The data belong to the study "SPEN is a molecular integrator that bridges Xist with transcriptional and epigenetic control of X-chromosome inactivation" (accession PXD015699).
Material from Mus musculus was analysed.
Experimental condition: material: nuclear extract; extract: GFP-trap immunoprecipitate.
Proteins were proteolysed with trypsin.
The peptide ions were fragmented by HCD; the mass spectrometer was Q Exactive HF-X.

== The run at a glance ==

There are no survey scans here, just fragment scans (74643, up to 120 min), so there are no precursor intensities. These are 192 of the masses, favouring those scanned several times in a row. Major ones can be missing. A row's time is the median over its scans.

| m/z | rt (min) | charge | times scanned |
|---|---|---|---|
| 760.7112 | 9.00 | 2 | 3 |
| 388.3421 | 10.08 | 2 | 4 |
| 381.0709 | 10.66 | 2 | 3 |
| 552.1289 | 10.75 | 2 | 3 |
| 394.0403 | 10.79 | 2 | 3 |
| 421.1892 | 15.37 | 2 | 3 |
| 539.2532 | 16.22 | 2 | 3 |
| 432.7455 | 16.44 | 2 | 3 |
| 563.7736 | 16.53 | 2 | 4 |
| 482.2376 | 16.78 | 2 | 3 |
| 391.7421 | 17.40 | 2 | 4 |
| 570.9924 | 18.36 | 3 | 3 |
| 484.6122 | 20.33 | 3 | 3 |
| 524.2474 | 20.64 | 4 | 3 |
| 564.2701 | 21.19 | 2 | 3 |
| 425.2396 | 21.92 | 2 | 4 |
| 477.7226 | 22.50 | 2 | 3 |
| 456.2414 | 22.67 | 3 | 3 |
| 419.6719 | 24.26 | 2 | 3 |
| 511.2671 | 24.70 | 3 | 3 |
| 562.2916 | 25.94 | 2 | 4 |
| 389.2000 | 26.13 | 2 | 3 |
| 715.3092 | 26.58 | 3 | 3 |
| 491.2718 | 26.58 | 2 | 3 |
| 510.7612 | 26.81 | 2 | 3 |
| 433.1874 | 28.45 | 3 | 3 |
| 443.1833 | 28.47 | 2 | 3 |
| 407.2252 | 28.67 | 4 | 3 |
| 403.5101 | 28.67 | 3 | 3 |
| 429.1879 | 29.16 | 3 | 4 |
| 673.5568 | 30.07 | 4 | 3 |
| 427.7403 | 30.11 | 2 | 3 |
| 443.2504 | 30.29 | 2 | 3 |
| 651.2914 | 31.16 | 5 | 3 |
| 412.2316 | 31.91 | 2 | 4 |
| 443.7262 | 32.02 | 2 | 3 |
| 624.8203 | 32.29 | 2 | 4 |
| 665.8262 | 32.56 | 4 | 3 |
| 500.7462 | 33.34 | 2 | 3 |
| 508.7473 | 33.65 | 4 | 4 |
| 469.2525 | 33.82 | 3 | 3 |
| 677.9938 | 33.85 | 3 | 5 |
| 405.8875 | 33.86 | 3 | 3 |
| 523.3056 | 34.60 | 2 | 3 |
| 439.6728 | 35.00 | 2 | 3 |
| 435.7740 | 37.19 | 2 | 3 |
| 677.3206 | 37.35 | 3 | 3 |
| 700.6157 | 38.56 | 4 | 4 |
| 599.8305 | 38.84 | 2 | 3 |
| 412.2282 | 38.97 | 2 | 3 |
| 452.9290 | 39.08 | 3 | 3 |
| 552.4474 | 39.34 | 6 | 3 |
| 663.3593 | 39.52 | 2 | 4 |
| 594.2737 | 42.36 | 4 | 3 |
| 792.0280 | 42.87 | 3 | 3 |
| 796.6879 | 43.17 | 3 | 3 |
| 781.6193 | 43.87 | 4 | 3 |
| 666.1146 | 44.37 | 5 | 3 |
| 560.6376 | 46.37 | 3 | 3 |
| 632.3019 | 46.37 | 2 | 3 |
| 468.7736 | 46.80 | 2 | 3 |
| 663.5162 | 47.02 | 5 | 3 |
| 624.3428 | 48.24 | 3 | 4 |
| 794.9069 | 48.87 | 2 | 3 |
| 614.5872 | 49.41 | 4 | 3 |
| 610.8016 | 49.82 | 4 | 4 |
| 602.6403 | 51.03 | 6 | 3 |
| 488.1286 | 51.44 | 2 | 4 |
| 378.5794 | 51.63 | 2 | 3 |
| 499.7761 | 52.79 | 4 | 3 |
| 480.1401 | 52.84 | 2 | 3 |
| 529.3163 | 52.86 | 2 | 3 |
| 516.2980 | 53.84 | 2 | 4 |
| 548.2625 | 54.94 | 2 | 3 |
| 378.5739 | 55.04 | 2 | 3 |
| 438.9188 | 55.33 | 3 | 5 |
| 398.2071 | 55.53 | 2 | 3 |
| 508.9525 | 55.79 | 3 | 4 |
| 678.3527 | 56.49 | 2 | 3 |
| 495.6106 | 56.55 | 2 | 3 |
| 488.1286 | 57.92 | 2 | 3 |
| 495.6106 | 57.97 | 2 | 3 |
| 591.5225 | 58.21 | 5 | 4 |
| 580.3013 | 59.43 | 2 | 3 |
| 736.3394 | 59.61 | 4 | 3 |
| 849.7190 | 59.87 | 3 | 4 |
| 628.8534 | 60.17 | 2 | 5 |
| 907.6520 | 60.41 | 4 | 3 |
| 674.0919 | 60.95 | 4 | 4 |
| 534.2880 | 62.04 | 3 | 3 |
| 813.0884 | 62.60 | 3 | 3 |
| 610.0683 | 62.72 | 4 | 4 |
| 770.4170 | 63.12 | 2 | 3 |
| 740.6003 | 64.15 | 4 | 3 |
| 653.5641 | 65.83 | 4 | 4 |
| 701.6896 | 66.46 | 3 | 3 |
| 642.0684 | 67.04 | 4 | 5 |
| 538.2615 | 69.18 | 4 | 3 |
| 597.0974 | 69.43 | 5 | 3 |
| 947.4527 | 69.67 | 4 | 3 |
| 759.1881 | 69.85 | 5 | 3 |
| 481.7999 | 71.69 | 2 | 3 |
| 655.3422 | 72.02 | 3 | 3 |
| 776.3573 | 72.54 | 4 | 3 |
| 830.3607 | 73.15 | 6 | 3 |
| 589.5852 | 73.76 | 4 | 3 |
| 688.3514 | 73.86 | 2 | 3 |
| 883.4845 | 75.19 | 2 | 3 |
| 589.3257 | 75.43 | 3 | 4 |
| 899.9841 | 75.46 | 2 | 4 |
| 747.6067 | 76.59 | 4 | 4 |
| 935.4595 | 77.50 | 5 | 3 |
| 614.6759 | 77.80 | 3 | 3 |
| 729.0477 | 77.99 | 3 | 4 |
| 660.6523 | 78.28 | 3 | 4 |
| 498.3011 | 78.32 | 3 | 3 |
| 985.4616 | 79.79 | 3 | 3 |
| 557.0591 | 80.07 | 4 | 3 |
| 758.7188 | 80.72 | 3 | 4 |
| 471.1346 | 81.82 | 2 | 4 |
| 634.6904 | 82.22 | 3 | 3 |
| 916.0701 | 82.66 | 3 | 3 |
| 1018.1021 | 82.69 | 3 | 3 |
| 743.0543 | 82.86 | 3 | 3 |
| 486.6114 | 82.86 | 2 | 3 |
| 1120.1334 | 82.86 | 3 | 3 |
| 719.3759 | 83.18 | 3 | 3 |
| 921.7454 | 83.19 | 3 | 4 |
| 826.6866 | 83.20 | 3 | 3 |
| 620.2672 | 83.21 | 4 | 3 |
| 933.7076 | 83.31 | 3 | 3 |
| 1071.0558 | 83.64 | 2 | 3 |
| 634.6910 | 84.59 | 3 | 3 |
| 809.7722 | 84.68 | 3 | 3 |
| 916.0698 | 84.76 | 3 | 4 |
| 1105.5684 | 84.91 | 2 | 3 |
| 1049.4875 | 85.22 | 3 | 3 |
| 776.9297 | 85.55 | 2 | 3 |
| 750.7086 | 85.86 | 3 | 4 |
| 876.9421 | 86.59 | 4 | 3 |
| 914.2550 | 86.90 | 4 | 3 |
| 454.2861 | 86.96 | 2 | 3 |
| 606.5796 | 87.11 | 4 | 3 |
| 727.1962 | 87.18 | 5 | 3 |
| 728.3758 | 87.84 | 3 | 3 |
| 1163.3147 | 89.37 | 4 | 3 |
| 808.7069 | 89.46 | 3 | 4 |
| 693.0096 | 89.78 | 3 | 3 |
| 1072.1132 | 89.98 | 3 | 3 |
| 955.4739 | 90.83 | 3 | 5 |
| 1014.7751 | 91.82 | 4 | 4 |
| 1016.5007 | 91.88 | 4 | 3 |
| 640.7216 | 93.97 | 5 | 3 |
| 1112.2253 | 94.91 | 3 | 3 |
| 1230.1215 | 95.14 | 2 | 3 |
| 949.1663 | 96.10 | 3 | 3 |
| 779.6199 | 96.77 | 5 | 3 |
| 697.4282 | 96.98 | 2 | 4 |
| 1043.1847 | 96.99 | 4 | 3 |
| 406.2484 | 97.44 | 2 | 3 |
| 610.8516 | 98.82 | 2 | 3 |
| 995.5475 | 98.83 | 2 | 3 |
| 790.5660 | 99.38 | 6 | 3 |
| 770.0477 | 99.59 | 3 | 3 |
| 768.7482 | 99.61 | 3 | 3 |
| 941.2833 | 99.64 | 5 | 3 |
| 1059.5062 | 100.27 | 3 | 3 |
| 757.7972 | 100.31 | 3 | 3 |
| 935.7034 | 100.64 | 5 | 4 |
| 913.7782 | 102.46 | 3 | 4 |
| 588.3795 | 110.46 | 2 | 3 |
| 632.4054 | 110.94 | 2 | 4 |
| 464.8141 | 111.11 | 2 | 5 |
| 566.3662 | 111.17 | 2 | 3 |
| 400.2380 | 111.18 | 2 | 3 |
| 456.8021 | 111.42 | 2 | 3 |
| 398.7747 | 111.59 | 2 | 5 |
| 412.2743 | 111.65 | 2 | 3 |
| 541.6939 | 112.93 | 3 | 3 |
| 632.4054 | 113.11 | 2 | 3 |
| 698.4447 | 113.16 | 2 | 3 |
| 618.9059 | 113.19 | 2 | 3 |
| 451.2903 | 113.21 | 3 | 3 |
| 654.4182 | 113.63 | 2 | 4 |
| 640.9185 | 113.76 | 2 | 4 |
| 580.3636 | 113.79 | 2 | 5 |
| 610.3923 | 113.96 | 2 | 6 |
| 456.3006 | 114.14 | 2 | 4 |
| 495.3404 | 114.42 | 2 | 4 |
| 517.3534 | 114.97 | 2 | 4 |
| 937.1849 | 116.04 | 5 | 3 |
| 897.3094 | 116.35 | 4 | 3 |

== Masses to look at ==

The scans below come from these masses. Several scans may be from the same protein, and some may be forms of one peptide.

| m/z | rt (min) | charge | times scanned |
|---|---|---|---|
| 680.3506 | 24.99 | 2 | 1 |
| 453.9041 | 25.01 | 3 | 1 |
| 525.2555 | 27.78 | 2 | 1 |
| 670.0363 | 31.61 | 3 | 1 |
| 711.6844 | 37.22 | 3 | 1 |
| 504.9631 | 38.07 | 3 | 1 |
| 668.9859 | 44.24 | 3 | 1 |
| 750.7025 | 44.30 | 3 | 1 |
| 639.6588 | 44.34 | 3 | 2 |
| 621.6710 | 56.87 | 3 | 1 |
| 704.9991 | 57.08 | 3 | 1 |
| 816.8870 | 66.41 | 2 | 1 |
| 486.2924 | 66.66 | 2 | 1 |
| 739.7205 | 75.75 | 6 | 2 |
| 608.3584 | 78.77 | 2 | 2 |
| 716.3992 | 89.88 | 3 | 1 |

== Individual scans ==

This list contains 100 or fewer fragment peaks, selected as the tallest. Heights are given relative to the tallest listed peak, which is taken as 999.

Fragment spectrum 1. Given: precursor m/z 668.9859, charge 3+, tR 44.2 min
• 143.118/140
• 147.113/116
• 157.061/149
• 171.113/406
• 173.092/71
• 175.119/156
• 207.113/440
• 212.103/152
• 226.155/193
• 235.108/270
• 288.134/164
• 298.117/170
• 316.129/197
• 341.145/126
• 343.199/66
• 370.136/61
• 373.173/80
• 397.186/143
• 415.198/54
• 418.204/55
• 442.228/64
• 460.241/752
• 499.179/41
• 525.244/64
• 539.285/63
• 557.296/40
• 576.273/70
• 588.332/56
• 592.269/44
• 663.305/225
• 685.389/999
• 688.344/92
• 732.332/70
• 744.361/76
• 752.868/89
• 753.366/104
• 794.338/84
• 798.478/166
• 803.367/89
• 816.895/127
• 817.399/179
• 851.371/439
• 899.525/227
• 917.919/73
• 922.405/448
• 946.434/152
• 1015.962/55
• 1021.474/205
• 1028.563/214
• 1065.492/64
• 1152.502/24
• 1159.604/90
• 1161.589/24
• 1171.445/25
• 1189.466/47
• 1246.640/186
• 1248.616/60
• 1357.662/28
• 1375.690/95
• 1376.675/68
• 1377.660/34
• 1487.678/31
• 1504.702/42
Fragment assignments:
m/z 685.389: y6
m/z 460.241: y4
m/z 171.113: b2
m/z 899.525: y8
m/z 663.305: p-NH3^3
m/z 1028.563: y9
m/z 226.155: internal-PK
m/z 1246.640: y11
m/z 817.399: y15^2 isotope
m/z 798.478: y7
m/z 946.434: y18^2
m/z 143.118: a2
m/z 816.895: y15^2
m/z 147.113: y1
m/z 753.366: y13^2 isotope
m/z 1375.690: y12
m/z 688.344: y12^2
m/z 1159.604: y10
m/z 752.868: y13^2
m/z 373.173: b4
m/z 744.361: y13-NH3^2
m/z 917.919: y17^2
m/z 173.092: y3-H2O^2
m/z 343.199: y6^2
m/z 442.228: y4-H2O
m/z 539.285: internal-PKPSE
m/z 588.332: y5
m/z 1189.466: b12-H2O
m/z 1487.678: y13-NH3
m/z 1357.662: y12-H2O
Possible peptides:
#1 LGSDGAEESMETLPKPSEK, very strong
Source protein: Nucleolar RNA helicase 2 (Ddx21, Q9JIK5)

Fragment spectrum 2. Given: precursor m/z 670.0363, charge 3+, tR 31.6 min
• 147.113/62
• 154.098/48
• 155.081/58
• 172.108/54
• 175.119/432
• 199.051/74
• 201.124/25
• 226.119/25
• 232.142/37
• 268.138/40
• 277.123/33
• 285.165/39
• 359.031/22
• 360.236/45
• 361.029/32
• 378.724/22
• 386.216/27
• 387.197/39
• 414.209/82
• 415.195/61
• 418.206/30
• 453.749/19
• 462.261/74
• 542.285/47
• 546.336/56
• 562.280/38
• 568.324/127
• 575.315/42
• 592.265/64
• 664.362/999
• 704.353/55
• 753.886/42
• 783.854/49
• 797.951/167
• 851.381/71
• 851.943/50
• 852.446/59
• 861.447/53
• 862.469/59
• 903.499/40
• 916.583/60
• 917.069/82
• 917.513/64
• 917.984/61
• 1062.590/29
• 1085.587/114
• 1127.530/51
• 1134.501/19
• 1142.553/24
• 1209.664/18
Fragment assignments:
m/z 664.362: p-NH3^3
m/z 175.119: y1
m/z 797.951: y13^2
m/z 1085.587: y9
m/z 414.209: b3
m/z 462.261: b7^2
m/z 862.469: y14^2
m/z 852.446: b14-NH3^2
m/z 704.353: b11^2
m/z 851.943: b14-H2O^2
m/z 575.315: b9^2
m/z 753.886: b12^2
m/z 268.138: b2-NH3
m/z 285.165: b2
m/z 386.216: a3
m/z 226.119: internal-PQ
m/z 453.749: b7-NH3^2
Possible peptides:
#1 QREPQKRPEEEVLTLR, strong
Source protein: Eukaryotic translation initiation factor 5B (Eif5b, Q05D44)

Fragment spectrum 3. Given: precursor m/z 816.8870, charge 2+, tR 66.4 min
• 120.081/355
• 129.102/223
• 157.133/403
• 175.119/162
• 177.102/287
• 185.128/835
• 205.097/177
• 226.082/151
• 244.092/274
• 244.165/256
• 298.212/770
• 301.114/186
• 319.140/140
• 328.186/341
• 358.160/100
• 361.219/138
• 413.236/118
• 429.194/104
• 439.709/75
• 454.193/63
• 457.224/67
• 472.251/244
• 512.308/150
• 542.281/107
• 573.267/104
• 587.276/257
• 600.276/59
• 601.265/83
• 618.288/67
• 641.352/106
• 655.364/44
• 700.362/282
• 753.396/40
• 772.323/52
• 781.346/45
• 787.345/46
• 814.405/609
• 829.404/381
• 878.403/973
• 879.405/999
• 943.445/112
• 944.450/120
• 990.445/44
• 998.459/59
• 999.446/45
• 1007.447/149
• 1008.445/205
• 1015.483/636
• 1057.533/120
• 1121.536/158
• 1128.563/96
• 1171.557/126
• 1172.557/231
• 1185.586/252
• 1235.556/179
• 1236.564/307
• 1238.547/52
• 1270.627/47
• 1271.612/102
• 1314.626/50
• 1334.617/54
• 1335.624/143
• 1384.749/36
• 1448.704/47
Fragment assignments:
m/z 1015.483: y8
m/z 829.404: y7
m/z 120.081: imm. F
m/z 177.102: a2
m/z 700.362: y6
m/z 587.276: y5
m/z 244.165: y2
m/z 1185.586: y10
m/z 472.251: y4
m/z 129.102: y1-H2O
m/z 301.114: internal-NEG
m/z 205.097: b2
m/z 319.140: b3
m/z 358.160: internal-EID
m/z 1128.563: y9
m/z 601.265: b6-NH3
m/z 618.288: b6
m/z 600.276: b6-H2O
m/z 998.459: y8-NH3
m/z 1314.626: y11
m/z 787.345: b7-NH3
Possible peptides:
#1 GFNEGLWEIDNNPK, very strong
Source protein: PC4 and SFRS1-interacting protein (Psip1, Q99JF8)
Probable co-eluting peptide: AILVDLEPGTM[+15.9949]DSVR [z=2] - y1 175.119, b2 185.128, b3 298.212, y3 361.219, b5 512.308, y7 781.346, y8 878.403, y9 1007.447, y11 1235.556, b12 1271.612, y12 1334.617

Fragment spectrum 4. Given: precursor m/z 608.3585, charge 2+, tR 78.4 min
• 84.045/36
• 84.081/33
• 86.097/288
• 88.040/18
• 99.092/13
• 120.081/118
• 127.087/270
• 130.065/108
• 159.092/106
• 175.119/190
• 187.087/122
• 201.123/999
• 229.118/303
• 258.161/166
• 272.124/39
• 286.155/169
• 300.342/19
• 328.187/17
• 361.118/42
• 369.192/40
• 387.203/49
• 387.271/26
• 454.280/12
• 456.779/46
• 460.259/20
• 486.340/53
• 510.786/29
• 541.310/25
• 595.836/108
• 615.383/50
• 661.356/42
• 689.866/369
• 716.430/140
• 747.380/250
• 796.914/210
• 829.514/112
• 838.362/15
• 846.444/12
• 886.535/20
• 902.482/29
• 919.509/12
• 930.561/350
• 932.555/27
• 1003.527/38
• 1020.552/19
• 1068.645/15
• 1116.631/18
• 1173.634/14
Fragment assignments:
m/z 930.561: y8
m/z 86.097: imm. L/I
m/z 175.119: y1
m/z 286.155: b2
m/z 258.161: a2
m/z 716.430: y6
m/z 829.514: y7
m/z 159.092: imm. W
m/z 486.340: y4
m/z 615.383: y5
m/z 387.203: b3
m/z 456.779: y8-H2O^2
m/z 369.192: b3-H2O
m/z 84.045: imm. E-H2O
m/z 387.271: y3
m/z 1116.631: y9
Possible peptides:
#1 VWTLTEVLVR, very strong
Source protein: HAUS augmin-like complex subunit 4 (Haus4, Q8BFT2)

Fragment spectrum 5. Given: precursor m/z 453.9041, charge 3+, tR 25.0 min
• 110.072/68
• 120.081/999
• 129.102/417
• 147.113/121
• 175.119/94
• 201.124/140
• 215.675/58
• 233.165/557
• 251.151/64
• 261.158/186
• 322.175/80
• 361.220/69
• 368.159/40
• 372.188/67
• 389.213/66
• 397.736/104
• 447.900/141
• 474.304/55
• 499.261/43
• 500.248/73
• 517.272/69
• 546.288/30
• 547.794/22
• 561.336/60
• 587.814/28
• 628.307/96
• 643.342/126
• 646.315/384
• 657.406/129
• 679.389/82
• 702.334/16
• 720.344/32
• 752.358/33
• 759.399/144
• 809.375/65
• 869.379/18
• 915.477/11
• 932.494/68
Fragment assignments:
m/z 447.900: p-H2O^3
m/z 175.119: y1
m/z 500.248: b10^2
m/z 361.220: y3
m/z 561.336: y5
m/z 474.304: y4
m/z 587.814: y11^2
m/z 869.379: b9-NH3
Possible peptides:
#1 QGSGRESPSLVSR, strong
Source protein: Ataxin-2-like protein (Atxn2l, Q7TQH0)
Probable co-eluting peptide: FLEQQNK [z=2] - y1 147.113, b2 261.158, y3 389.213, y4 517.272, y5 646.315, y6 759.399

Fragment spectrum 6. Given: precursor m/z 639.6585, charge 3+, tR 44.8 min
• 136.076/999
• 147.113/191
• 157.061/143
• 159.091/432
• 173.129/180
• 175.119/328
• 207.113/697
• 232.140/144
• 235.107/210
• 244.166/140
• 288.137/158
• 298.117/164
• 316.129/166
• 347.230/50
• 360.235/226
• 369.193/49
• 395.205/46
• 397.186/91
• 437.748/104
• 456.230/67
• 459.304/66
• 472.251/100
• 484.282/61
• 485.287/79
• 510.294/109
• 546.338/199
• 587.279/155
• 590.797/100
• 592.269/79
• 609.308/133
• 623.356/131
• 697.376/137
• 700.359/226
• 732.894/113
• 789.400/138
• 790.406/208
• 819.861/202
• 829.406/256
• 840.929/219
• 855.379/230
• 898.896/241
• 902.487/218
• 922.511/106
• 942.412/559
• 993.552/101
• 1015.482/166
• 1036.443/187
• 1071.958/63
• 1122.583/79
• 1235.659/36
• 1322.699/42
Relative to scan 3, the neutral mass is about 284.19 Da heavier. Shared peaks include that scan's y2, y4, y5, y6, y7 and y8. Shifted by that mass: that scan's b6 to 902.487 (b8 here).
Fragment assignments:
m/z 159.091: imm. W
m/z 829.406: y7
m/z 700.359: y6
m/z 902.487: b8
m/z 147.113: y1
m/z 1015.482: y8
m/z 587.279: y5
m/z 244.166: y2
m/z 789.400: b7
m/z 609.308: b10^2
m/z 472.251: y4
m/z 395.205: b7^2
Possible peptides:
#1 RKGFNEGLWEIDNNPK, very strong
Source protein: PC4 and SFRS1-interacting protein (Psip1, Q99JF8)

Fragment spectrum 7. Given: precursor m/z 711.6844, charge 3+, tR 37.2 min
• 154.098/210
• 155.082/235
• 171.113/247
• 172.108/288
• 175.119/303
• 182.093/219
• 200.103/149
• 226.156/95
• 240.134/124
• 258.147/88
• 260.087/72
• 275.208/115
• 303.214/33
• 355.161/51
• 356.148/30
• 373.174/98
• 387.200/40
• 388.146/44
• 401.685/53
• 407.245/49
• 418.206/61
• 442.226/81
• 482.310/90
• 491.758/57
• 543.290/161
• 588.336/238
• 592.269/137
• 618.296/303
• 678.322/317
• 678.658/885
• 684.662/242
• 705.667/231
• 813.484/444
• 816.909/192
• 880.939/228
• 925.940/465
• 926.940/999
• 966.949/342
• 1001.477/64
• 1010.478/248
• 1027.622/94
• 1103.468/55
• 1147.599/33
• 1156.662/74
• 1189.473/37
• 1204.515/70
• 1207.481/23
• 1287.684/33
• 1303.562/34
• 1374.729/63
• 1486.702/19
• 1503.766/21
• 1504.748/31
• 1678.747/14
Against scan 1, the neutral mass is about 128.10 Da heavier. Shared peaks include that scan's b2 and b4. Moved by the same mass, divided by the ion's charge: scan 1's y1 to 275.208 (y2 here), y4 to 588.336 (y5 here), y6 to 813.484 (y7 here), y6^2 to 407.245 (y7^2 here), y8 to 1027.622 (y9 here).
Fragment assignments:
m/z 813.484: y7
m/z 1010.478: y19^2
m/z 171.113: b2
m/z 588.336: y5
m/z 880.939: y16^2
m/z 816.909: y14^2
m/z 240.134: b3-H2O
m/z 275.208: y2
m/z 373.174: b4
m/z 1027.622: y9
m/z 258.147: b3
m/z 442.226: internal-KPSE
m/z 1156.662: y10
m/z 260.087: internal-GSD
m/z 1001.477: y19-H2O^2
m/z 1374.729: y12
m/z 355.161: b4-H2O
m/z 407.245: y7^2
m/z 1189.473: b12-H2O
m/z 1287.684: y11
m/z 1207.481: b12
m/z 1503.766: y13
Possible peptides:
#1 LGSDGAEESMETLPKPSEKK, very strong
Source protein: Nucleolar RNA helicase 2 (Ddx21, Q9JIK5)

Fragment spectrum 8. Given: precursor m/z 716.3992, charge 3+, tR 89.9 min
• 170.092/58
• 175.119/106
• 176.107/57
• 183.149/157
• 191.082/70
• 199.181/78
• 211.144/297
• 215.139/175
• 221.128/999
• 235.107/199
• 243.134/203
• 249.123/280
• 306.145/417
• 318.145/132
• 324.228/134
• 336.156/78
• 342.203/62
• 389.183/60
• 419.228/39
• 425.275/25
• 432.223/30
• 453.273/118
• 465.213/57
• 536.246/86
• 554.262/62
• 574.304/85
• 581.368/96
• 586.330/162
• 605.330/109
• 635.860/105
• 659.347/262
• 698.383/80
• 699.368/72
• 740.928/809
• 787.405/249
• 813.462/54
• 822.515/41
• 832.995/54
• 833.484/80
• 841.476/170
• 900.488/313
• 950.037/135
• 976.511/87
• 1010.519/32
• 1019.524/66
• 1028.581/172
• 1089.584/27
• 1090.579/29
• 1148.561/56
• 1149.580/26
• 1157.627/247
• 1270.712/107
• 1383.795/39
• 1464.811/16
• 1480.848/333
Fragment assignments:
m/z 221.128: a2
m/z 740.928: y13^2
m/z 306.145: internal-SFA
m/z 1480.848: y13
m/z 900.488: y8
m/z 211.144: internal-IP
m/z 249.123: b2
m/z 659.347: y6
m/z 787.405: y7
m/z 1157.627: y10
m/z 243.134: internal-IE
m/z 235.107: internal-FS
m/z 215.139: internal-IE-CO
m/z 1028.581: y9
m/z 183.149: internal-IP-CO
m/z 950.037: y17^2
m/z 324.228: internal-IPL
m/z 318.145: b3-H2O
m/z 453.273: internal-PLIE
m/z 1270.712: y11
m/z 175.119: y1
m/z 635.860: y11^2
m/z 581.368: internal-PLIEK
m/z 536.246: b5-H2O
m/z 336.156: b3
m/z 554.262: b5
m/z 465.213: b4-H2O
m/z 832.995: y15^2
m/z 419.228: internal-SFAI
m/z 1383.795: y12
m/z 432.223: y3
Possible peptides:
#1 TFSFAIPLIEKLQGGLQER, very strong
Source protein: Nucleolar RNA helicase 2 (Ddx21, Q9JIK5)

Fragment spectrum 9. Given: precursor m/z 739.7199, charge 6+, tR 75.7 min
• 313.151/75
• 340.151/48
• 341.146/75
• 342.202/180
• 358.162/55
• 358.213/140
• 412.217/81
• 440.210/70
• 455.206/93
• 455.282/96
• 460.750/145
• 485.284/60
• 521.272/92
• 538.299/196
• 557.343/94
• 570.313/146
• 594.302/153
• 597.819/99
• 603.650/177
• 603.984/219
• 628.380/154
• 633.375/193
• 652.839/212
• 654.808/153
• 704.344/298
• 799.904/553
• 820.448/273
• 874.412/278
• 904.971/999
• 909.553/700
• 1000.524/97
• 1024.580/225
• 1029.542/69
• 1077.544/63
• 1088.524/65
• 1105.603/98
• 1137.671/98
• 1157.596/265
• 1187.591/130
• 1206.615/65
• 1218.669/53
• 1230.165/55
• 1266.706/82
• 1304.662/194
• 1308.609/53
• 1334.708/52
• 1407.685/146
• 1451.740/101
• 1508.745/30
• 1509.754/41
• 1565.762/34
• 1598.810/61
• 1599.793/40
Fragment assignments:
m/z 904.971: y16^2
m/z 799.904: y14^2
m/z 704.344: b12^2
m/z 874.412: b16^2
m/z 820.448: y22^3
m/z 1157.596: y11
m/z 603.984: y16^3 isotope
m/z 652.839: y12^2
m/z 538.299: internal-PPTNK
m/z 1304.662: y12
m/z 603.650: y16^3
m/z 654.808: b11^2
m/z 1407.685: b12
m/z 358.213: y7-H2O^2
m/z 1451.740: y13
m/z 455.206: b4
m/z 341.146: internal-PDGA
m/z 313.151: internal-PTN
m/z 1598.810: y14
m/z 1230.165: y22^2
m/z 1308.609: b11
Possible peptides:
#1 GYPHWPARVDEVPDGAVKPPTNKLPIFFFGTHETAFLGPK, strong
Source protein: PC4 and SFRS1-interacting protein (Psip1, Q99JF8)

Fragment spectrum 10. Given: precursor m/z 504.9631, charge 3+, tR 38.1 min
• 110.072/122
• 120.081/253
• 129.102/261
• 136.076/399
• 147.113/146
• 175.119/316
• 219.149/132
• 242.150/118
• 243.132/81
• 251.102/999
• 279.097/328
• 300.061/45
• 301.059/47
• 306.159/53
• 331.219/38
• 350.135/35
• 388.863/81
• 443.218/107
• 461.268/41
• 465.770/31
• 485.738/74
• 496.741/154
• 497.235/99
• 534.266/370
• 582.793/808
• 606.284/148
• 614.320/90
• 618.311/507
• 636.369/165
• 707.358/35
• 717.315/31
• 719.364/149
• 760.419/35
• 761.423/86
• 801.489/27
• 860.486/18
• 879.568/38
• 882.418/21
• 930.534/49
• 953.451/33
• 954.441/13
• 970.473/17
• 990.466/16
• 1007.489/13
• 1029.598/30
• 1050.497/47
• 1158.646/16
Fragment assignments:
m/z 129.102: y1-H2O
m/z 636.369: y10^2
m/z 147.113: y1
m/z 242.150: b2
m/z 930.534: y7
m/z 465.770: y7^2
m/z 1029.598: y8
m/z 801.489: y6
m/z 1158.646: y9
Possible peptides:
#1 LQLEVEEQLKRK, strong
Source protein: HAUS augmin-like complex subunit 4 (Haus4, Q8BFT2)

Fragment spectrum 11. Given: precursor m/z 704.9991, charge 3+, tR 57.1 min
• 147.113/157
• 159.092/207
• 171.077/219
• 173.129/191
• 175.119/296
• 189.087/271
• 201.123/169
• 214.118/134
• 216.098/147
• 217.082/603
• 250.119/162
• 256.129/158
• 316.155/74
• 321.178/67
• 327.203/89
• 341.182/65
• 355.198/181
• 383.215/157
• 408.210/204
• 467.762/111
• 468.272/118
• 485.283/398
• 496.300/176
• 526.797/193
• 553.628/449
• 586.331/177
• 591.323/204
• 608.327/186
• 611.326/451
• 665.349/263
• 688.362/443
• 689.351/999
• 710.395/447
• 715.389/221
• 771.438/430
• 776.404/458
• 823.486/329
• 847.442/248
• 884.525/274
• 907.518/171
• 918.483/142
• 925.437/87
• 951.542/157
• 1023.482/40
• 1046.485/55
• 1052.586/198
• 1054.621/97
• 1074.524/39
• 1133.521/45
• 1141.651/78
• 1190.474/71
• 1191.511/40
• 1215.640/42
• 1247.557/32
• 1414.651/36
Fragment assignments: no ion series assigned
Possible peptides: no reliable match

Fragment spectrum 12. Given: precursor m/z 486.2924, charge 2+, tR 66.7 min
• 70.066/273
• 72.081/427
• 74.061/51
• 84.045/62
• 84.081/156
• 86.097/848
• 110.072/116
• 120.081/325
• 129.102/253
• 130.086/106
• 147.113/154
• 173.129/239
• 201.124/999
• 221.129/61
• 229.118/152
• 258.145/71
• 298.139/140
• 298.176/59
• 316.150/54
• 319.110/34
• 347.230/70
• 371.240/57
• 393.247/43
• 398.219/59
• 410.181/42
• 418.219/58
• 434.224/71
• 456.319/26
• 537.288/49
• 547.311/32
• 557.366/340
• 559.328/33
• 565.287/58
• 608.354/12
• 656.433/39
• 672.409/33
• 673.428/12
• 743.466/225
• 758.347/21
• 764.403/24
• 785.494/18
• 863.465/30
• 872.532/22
Fragment assignments:
m/z 201.124: a2
m/z 86.097: imm. L/I
m/z 72.081: imm. V
m/z 557.366: y5
m/z 70.066: imm. P
m/z 129.102: y1-H2O
m/z 743.466: y7
m/z 84.081: imm. K-NH3
m/z 147.113: y1
m/z 229.118: b2
m/z 298.139: b3-H2O
m/z 130.086: y1-NH3
m/z 347.230: y3
m/z 298.176: internal-PLS
m/z 316.150: b3
m/z 656.433: y6
Possible peptides:
#1 DLSVPLSIK, very strong
Source protein: Ubiquitin carboxyl-terminal hydrolase BAP1 (Bap1, Q99PU7)

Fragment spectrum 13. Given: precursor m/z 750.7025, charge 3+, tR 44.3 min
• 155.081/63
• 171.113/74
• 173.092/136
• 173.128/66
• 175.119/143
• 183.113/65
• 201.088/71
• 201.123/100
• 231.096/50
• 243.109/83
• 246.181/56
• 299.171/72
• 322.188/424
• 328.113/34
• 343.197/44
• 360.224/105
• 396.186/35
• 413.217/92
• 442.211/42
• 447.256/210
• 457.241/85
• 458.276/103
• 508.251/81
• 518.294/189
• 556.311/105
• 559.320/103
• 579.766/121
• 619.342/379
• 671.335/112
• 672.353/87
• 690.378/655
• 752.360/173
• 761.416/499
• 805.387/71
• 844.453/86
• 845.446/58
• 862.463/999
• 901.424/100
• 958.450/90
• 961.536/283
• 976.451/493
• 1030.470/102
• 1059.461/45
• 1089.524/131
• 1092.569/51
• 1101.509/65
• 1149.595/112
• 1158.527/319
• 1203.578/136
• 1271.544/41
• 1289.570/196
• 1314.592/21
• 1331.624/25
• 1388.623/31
Fragment assignments:
m/z 862.463: y9
m/z 690.378: y7
m/z 761.416: y8
m/z 619.342: y6
m/z 1158.527: b11
m/z 961.536: y10
m/z 447.256: y4
m/z 1289.570: b12
m/z 518.294: y5
m/z 173.092: a2
m/z 579.766: b11^2
m/z 671.335: b6
m/z 1149.595: y12
m/z 360.224: y3
m/z 556.311: b5
m/z 1030.470: b9
m/z 201.123: internal-VT
m/z 901.424: b8
m/z 844.453: y9-H2O
m/z 457.241: b4
m/z 201.088: b2
m/z 173.128: internal-VT-CO
m/z 183.113: internal-VT-H2O
m/z 1101.509: b10
m/z 246.181: y2
m/z 1092.569: y11
m/z 231.096: internal-TE
m/z 343.197: y3-NH3
m/z 442.211: b8-H2O^2
Possible peptides:
#1 AEKQVDTEEAGMVTAATASNVK, very strong
Source protein: PC4 and SFRS1-interacting protein (Psip1, Q99JF8)

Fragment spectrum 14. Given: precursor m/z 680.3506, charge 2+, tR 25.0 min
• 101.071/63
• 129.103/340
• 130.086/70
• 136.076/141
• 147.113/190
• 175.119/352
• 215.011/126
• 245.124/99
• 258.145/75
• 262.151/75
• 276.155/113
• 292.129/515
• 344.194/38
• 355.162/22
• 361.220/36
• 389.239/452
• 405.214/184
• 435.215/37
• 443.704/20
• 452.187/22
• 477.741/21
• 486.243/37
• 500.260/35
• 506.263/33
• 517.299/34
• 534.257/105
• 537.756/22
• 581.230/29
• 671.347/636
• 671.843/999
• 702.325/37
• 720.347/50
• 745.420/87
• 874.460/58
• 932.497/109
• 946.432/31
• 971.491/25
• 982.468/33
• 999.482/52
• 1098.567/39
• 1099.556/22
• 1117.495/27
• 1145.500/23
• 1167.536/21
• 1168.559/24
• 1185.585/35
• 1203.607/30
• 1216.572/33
Fragment assignments:
m/z 671.843: p-NH3^2
m/z 671.347: p-H2O^2
m/z 175.119: y1
m/z 245.124: a3
m/z 745.420: y7
m/z 262.151: y2
m/z 101.071: a1
m/z 874.460: y8
m/z 999.482: b10
m/z 344.194: y3-NH3
m/z 486.243: b5
m/z 361.220: y3
m/z 1185.585: b12
m/z 982.468: b10-NH3
m/z 971.491: a10
m/z 1168.559: b12-NH3
m/z 443.704: b9^2
Possible peptides:
#1 QGSGRESPSLVSR, very strong
Source protein: Ataxin-2-like protein (Atxn2l, Q7TQH0)

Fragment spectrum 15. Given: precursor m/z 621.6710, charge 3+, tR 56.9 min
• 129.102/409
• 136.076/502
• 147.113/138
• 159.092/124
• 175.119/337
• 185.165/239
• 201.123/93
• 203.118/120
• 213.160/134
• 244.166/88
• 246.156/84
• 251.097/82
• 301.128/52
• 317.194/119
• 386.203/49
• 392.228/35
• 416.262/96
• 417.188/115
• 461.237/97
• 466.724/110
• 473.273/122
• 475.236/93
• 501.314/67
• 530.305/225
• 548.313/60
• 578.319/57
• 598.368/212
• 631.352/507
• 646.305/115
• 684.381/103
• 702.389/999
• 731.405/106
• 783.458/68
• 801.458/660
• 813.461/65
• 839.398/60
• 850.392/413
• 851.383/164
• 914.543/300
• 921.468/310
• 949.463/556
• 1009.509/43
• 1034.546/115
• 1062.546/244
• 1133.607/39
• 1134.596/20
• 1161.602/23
Fragment assignments:
m/z 702.389: y7
m/z 801.458: y8
m/z 949.463: b9
m/z 631.352: y6
m/z 850.392: b8
m/z 175.119: y1
m/z 921.468: a9
m/z 914.543: y9
m/z 1062.546: b10
m/z 185.165: internal-VL-CO
m/z 530.305: y5
m/z 213.160: internal-VL
m/z 317.194: y3
m/z 1034.546: a10
m/z 646.305: b6
m/z 417.188: b8-NH3^2
m/z 466.724: b9-NH3^2
m/z 684.381: y7-H2O
m/z 416.262: y4
m/z 246.156: y2
m/z 386.203: internal-VATN
m/z 392.228: y8-H2O^2
Possible peptides:
#1 GFRNGNFGVLVATNVAAR, very strong
Source protein: Nucleolar RNA helicase 2 (Ddx21, Q9JIK5)

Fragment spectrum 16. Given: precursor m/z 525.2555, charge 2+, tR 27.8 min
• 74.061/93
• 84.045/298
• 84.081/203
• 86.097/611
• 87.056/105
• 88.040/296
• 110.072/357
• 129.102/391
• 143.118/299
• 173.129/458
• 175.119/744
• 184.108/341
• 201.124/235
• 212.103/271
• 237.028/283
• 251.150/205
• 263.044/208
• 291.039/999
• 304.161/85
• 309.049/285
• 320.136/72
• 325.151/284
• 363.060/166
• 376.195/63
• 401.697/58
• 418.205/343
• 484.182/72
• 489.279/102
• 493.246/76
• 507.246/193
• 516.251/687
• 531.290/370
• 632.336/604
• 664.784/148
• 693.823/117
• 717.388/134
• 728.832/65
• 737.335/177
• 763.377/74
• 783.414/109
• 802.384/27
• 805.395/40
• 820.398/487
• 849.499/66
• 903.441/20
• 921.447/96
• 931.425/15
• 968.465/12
Fragment assignments:
m/z 175.119: y1
m/z 516.251: p-H2O^2
m/z 86.097: imm. L/I
m/z 632.336: y5
m/z 820.398: y7
m/z 531.290: y4
m/z 418.205: y3
m/z 84.045: imm. E-H2O
m/z 212.103: b2-H2O
m/z 87.056: imm. N
m/z 921.447: y8
m/z 74.061: imm. T
m/z 304.161: y2
m/z 763.377: y6
m/z 401.697: y7-H2O^2
m/z 802.384: y7-H2O
m/z 903.441: y8-H2O
Possible peptides:
#1 QTGMTLNER, very strong
Source protein: UAP56-interacting factor (Fyttd1, Q91Z49)

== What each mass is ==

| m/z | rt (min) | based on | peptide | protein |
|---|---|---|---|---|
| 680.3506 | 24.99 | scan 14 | QGSGRESPSLVSR | Atxn2l |
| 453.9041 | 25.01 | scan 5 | QGSGRESPSLVSR | Atxn2l |
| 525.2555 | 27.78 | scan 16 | QTGMTLNER | Fyttd1 |
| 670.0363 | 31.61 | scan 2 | QREPQKRPEEEVLTLR | Eif5b |
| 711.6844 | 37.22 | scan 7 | LGSDGAEESMETLPKPSEKK | Ddx21 |
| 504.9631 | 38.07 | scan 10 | LQLEVEEQLKRK | Haus4 |
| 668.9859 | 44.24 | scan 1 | LGSDGAEESMETLPKPSEK | Ddx21 |
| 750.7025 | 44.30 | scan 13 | AEKQVDTEEAGMVTAATASNVK | Psip1 |
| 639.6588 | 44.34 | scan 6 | RKGFNEGLWEIDNNPK | Psip1 |
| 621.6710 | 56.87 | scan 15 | GFRNGNFGVLVATNVAAR | Ddx21 |
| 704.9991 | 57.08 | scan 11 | unknown | - |
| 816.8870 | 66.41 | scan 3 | GFNEGLWEIDNNPK | Psip1 |
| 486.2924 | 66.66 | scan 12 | DLSVPLSIK | Bap1 |
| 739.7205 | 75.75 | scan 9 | GYPHWPARVDEVPDGAVKPPTNKLPIFFFGTHETAFLGPK | Psip1 |
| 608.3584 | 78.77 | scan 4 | VWTLTEVLVR | Haus4 |
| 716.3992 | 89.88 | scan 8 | TFSFAIPLIEKLQGGLQER | Ddx21 |

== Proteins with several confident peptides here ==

- Scans 1, 7, 8 and 15: 4 peptides of Nucleolar RNA helicase 2 (Ddx21, Q9JIK5). These scans cover residues 11-30, 309-327 and 554-571 of its 851 residues.
- Scans 3, 6, 9 and 13: 4 peptides of PC4 and SFRS1-interacting protein (Psip1, Q99JF8). These scans cover residues 17-56, 74-89 and 153-174 of its 528 residues.
- Scans 4 and 10: 2 peptides of HAUS augmin-like complex subunit 4 (Haus4, Q8BFT2). These scans cover residues 164-175 and 199-208 of its 363 residues.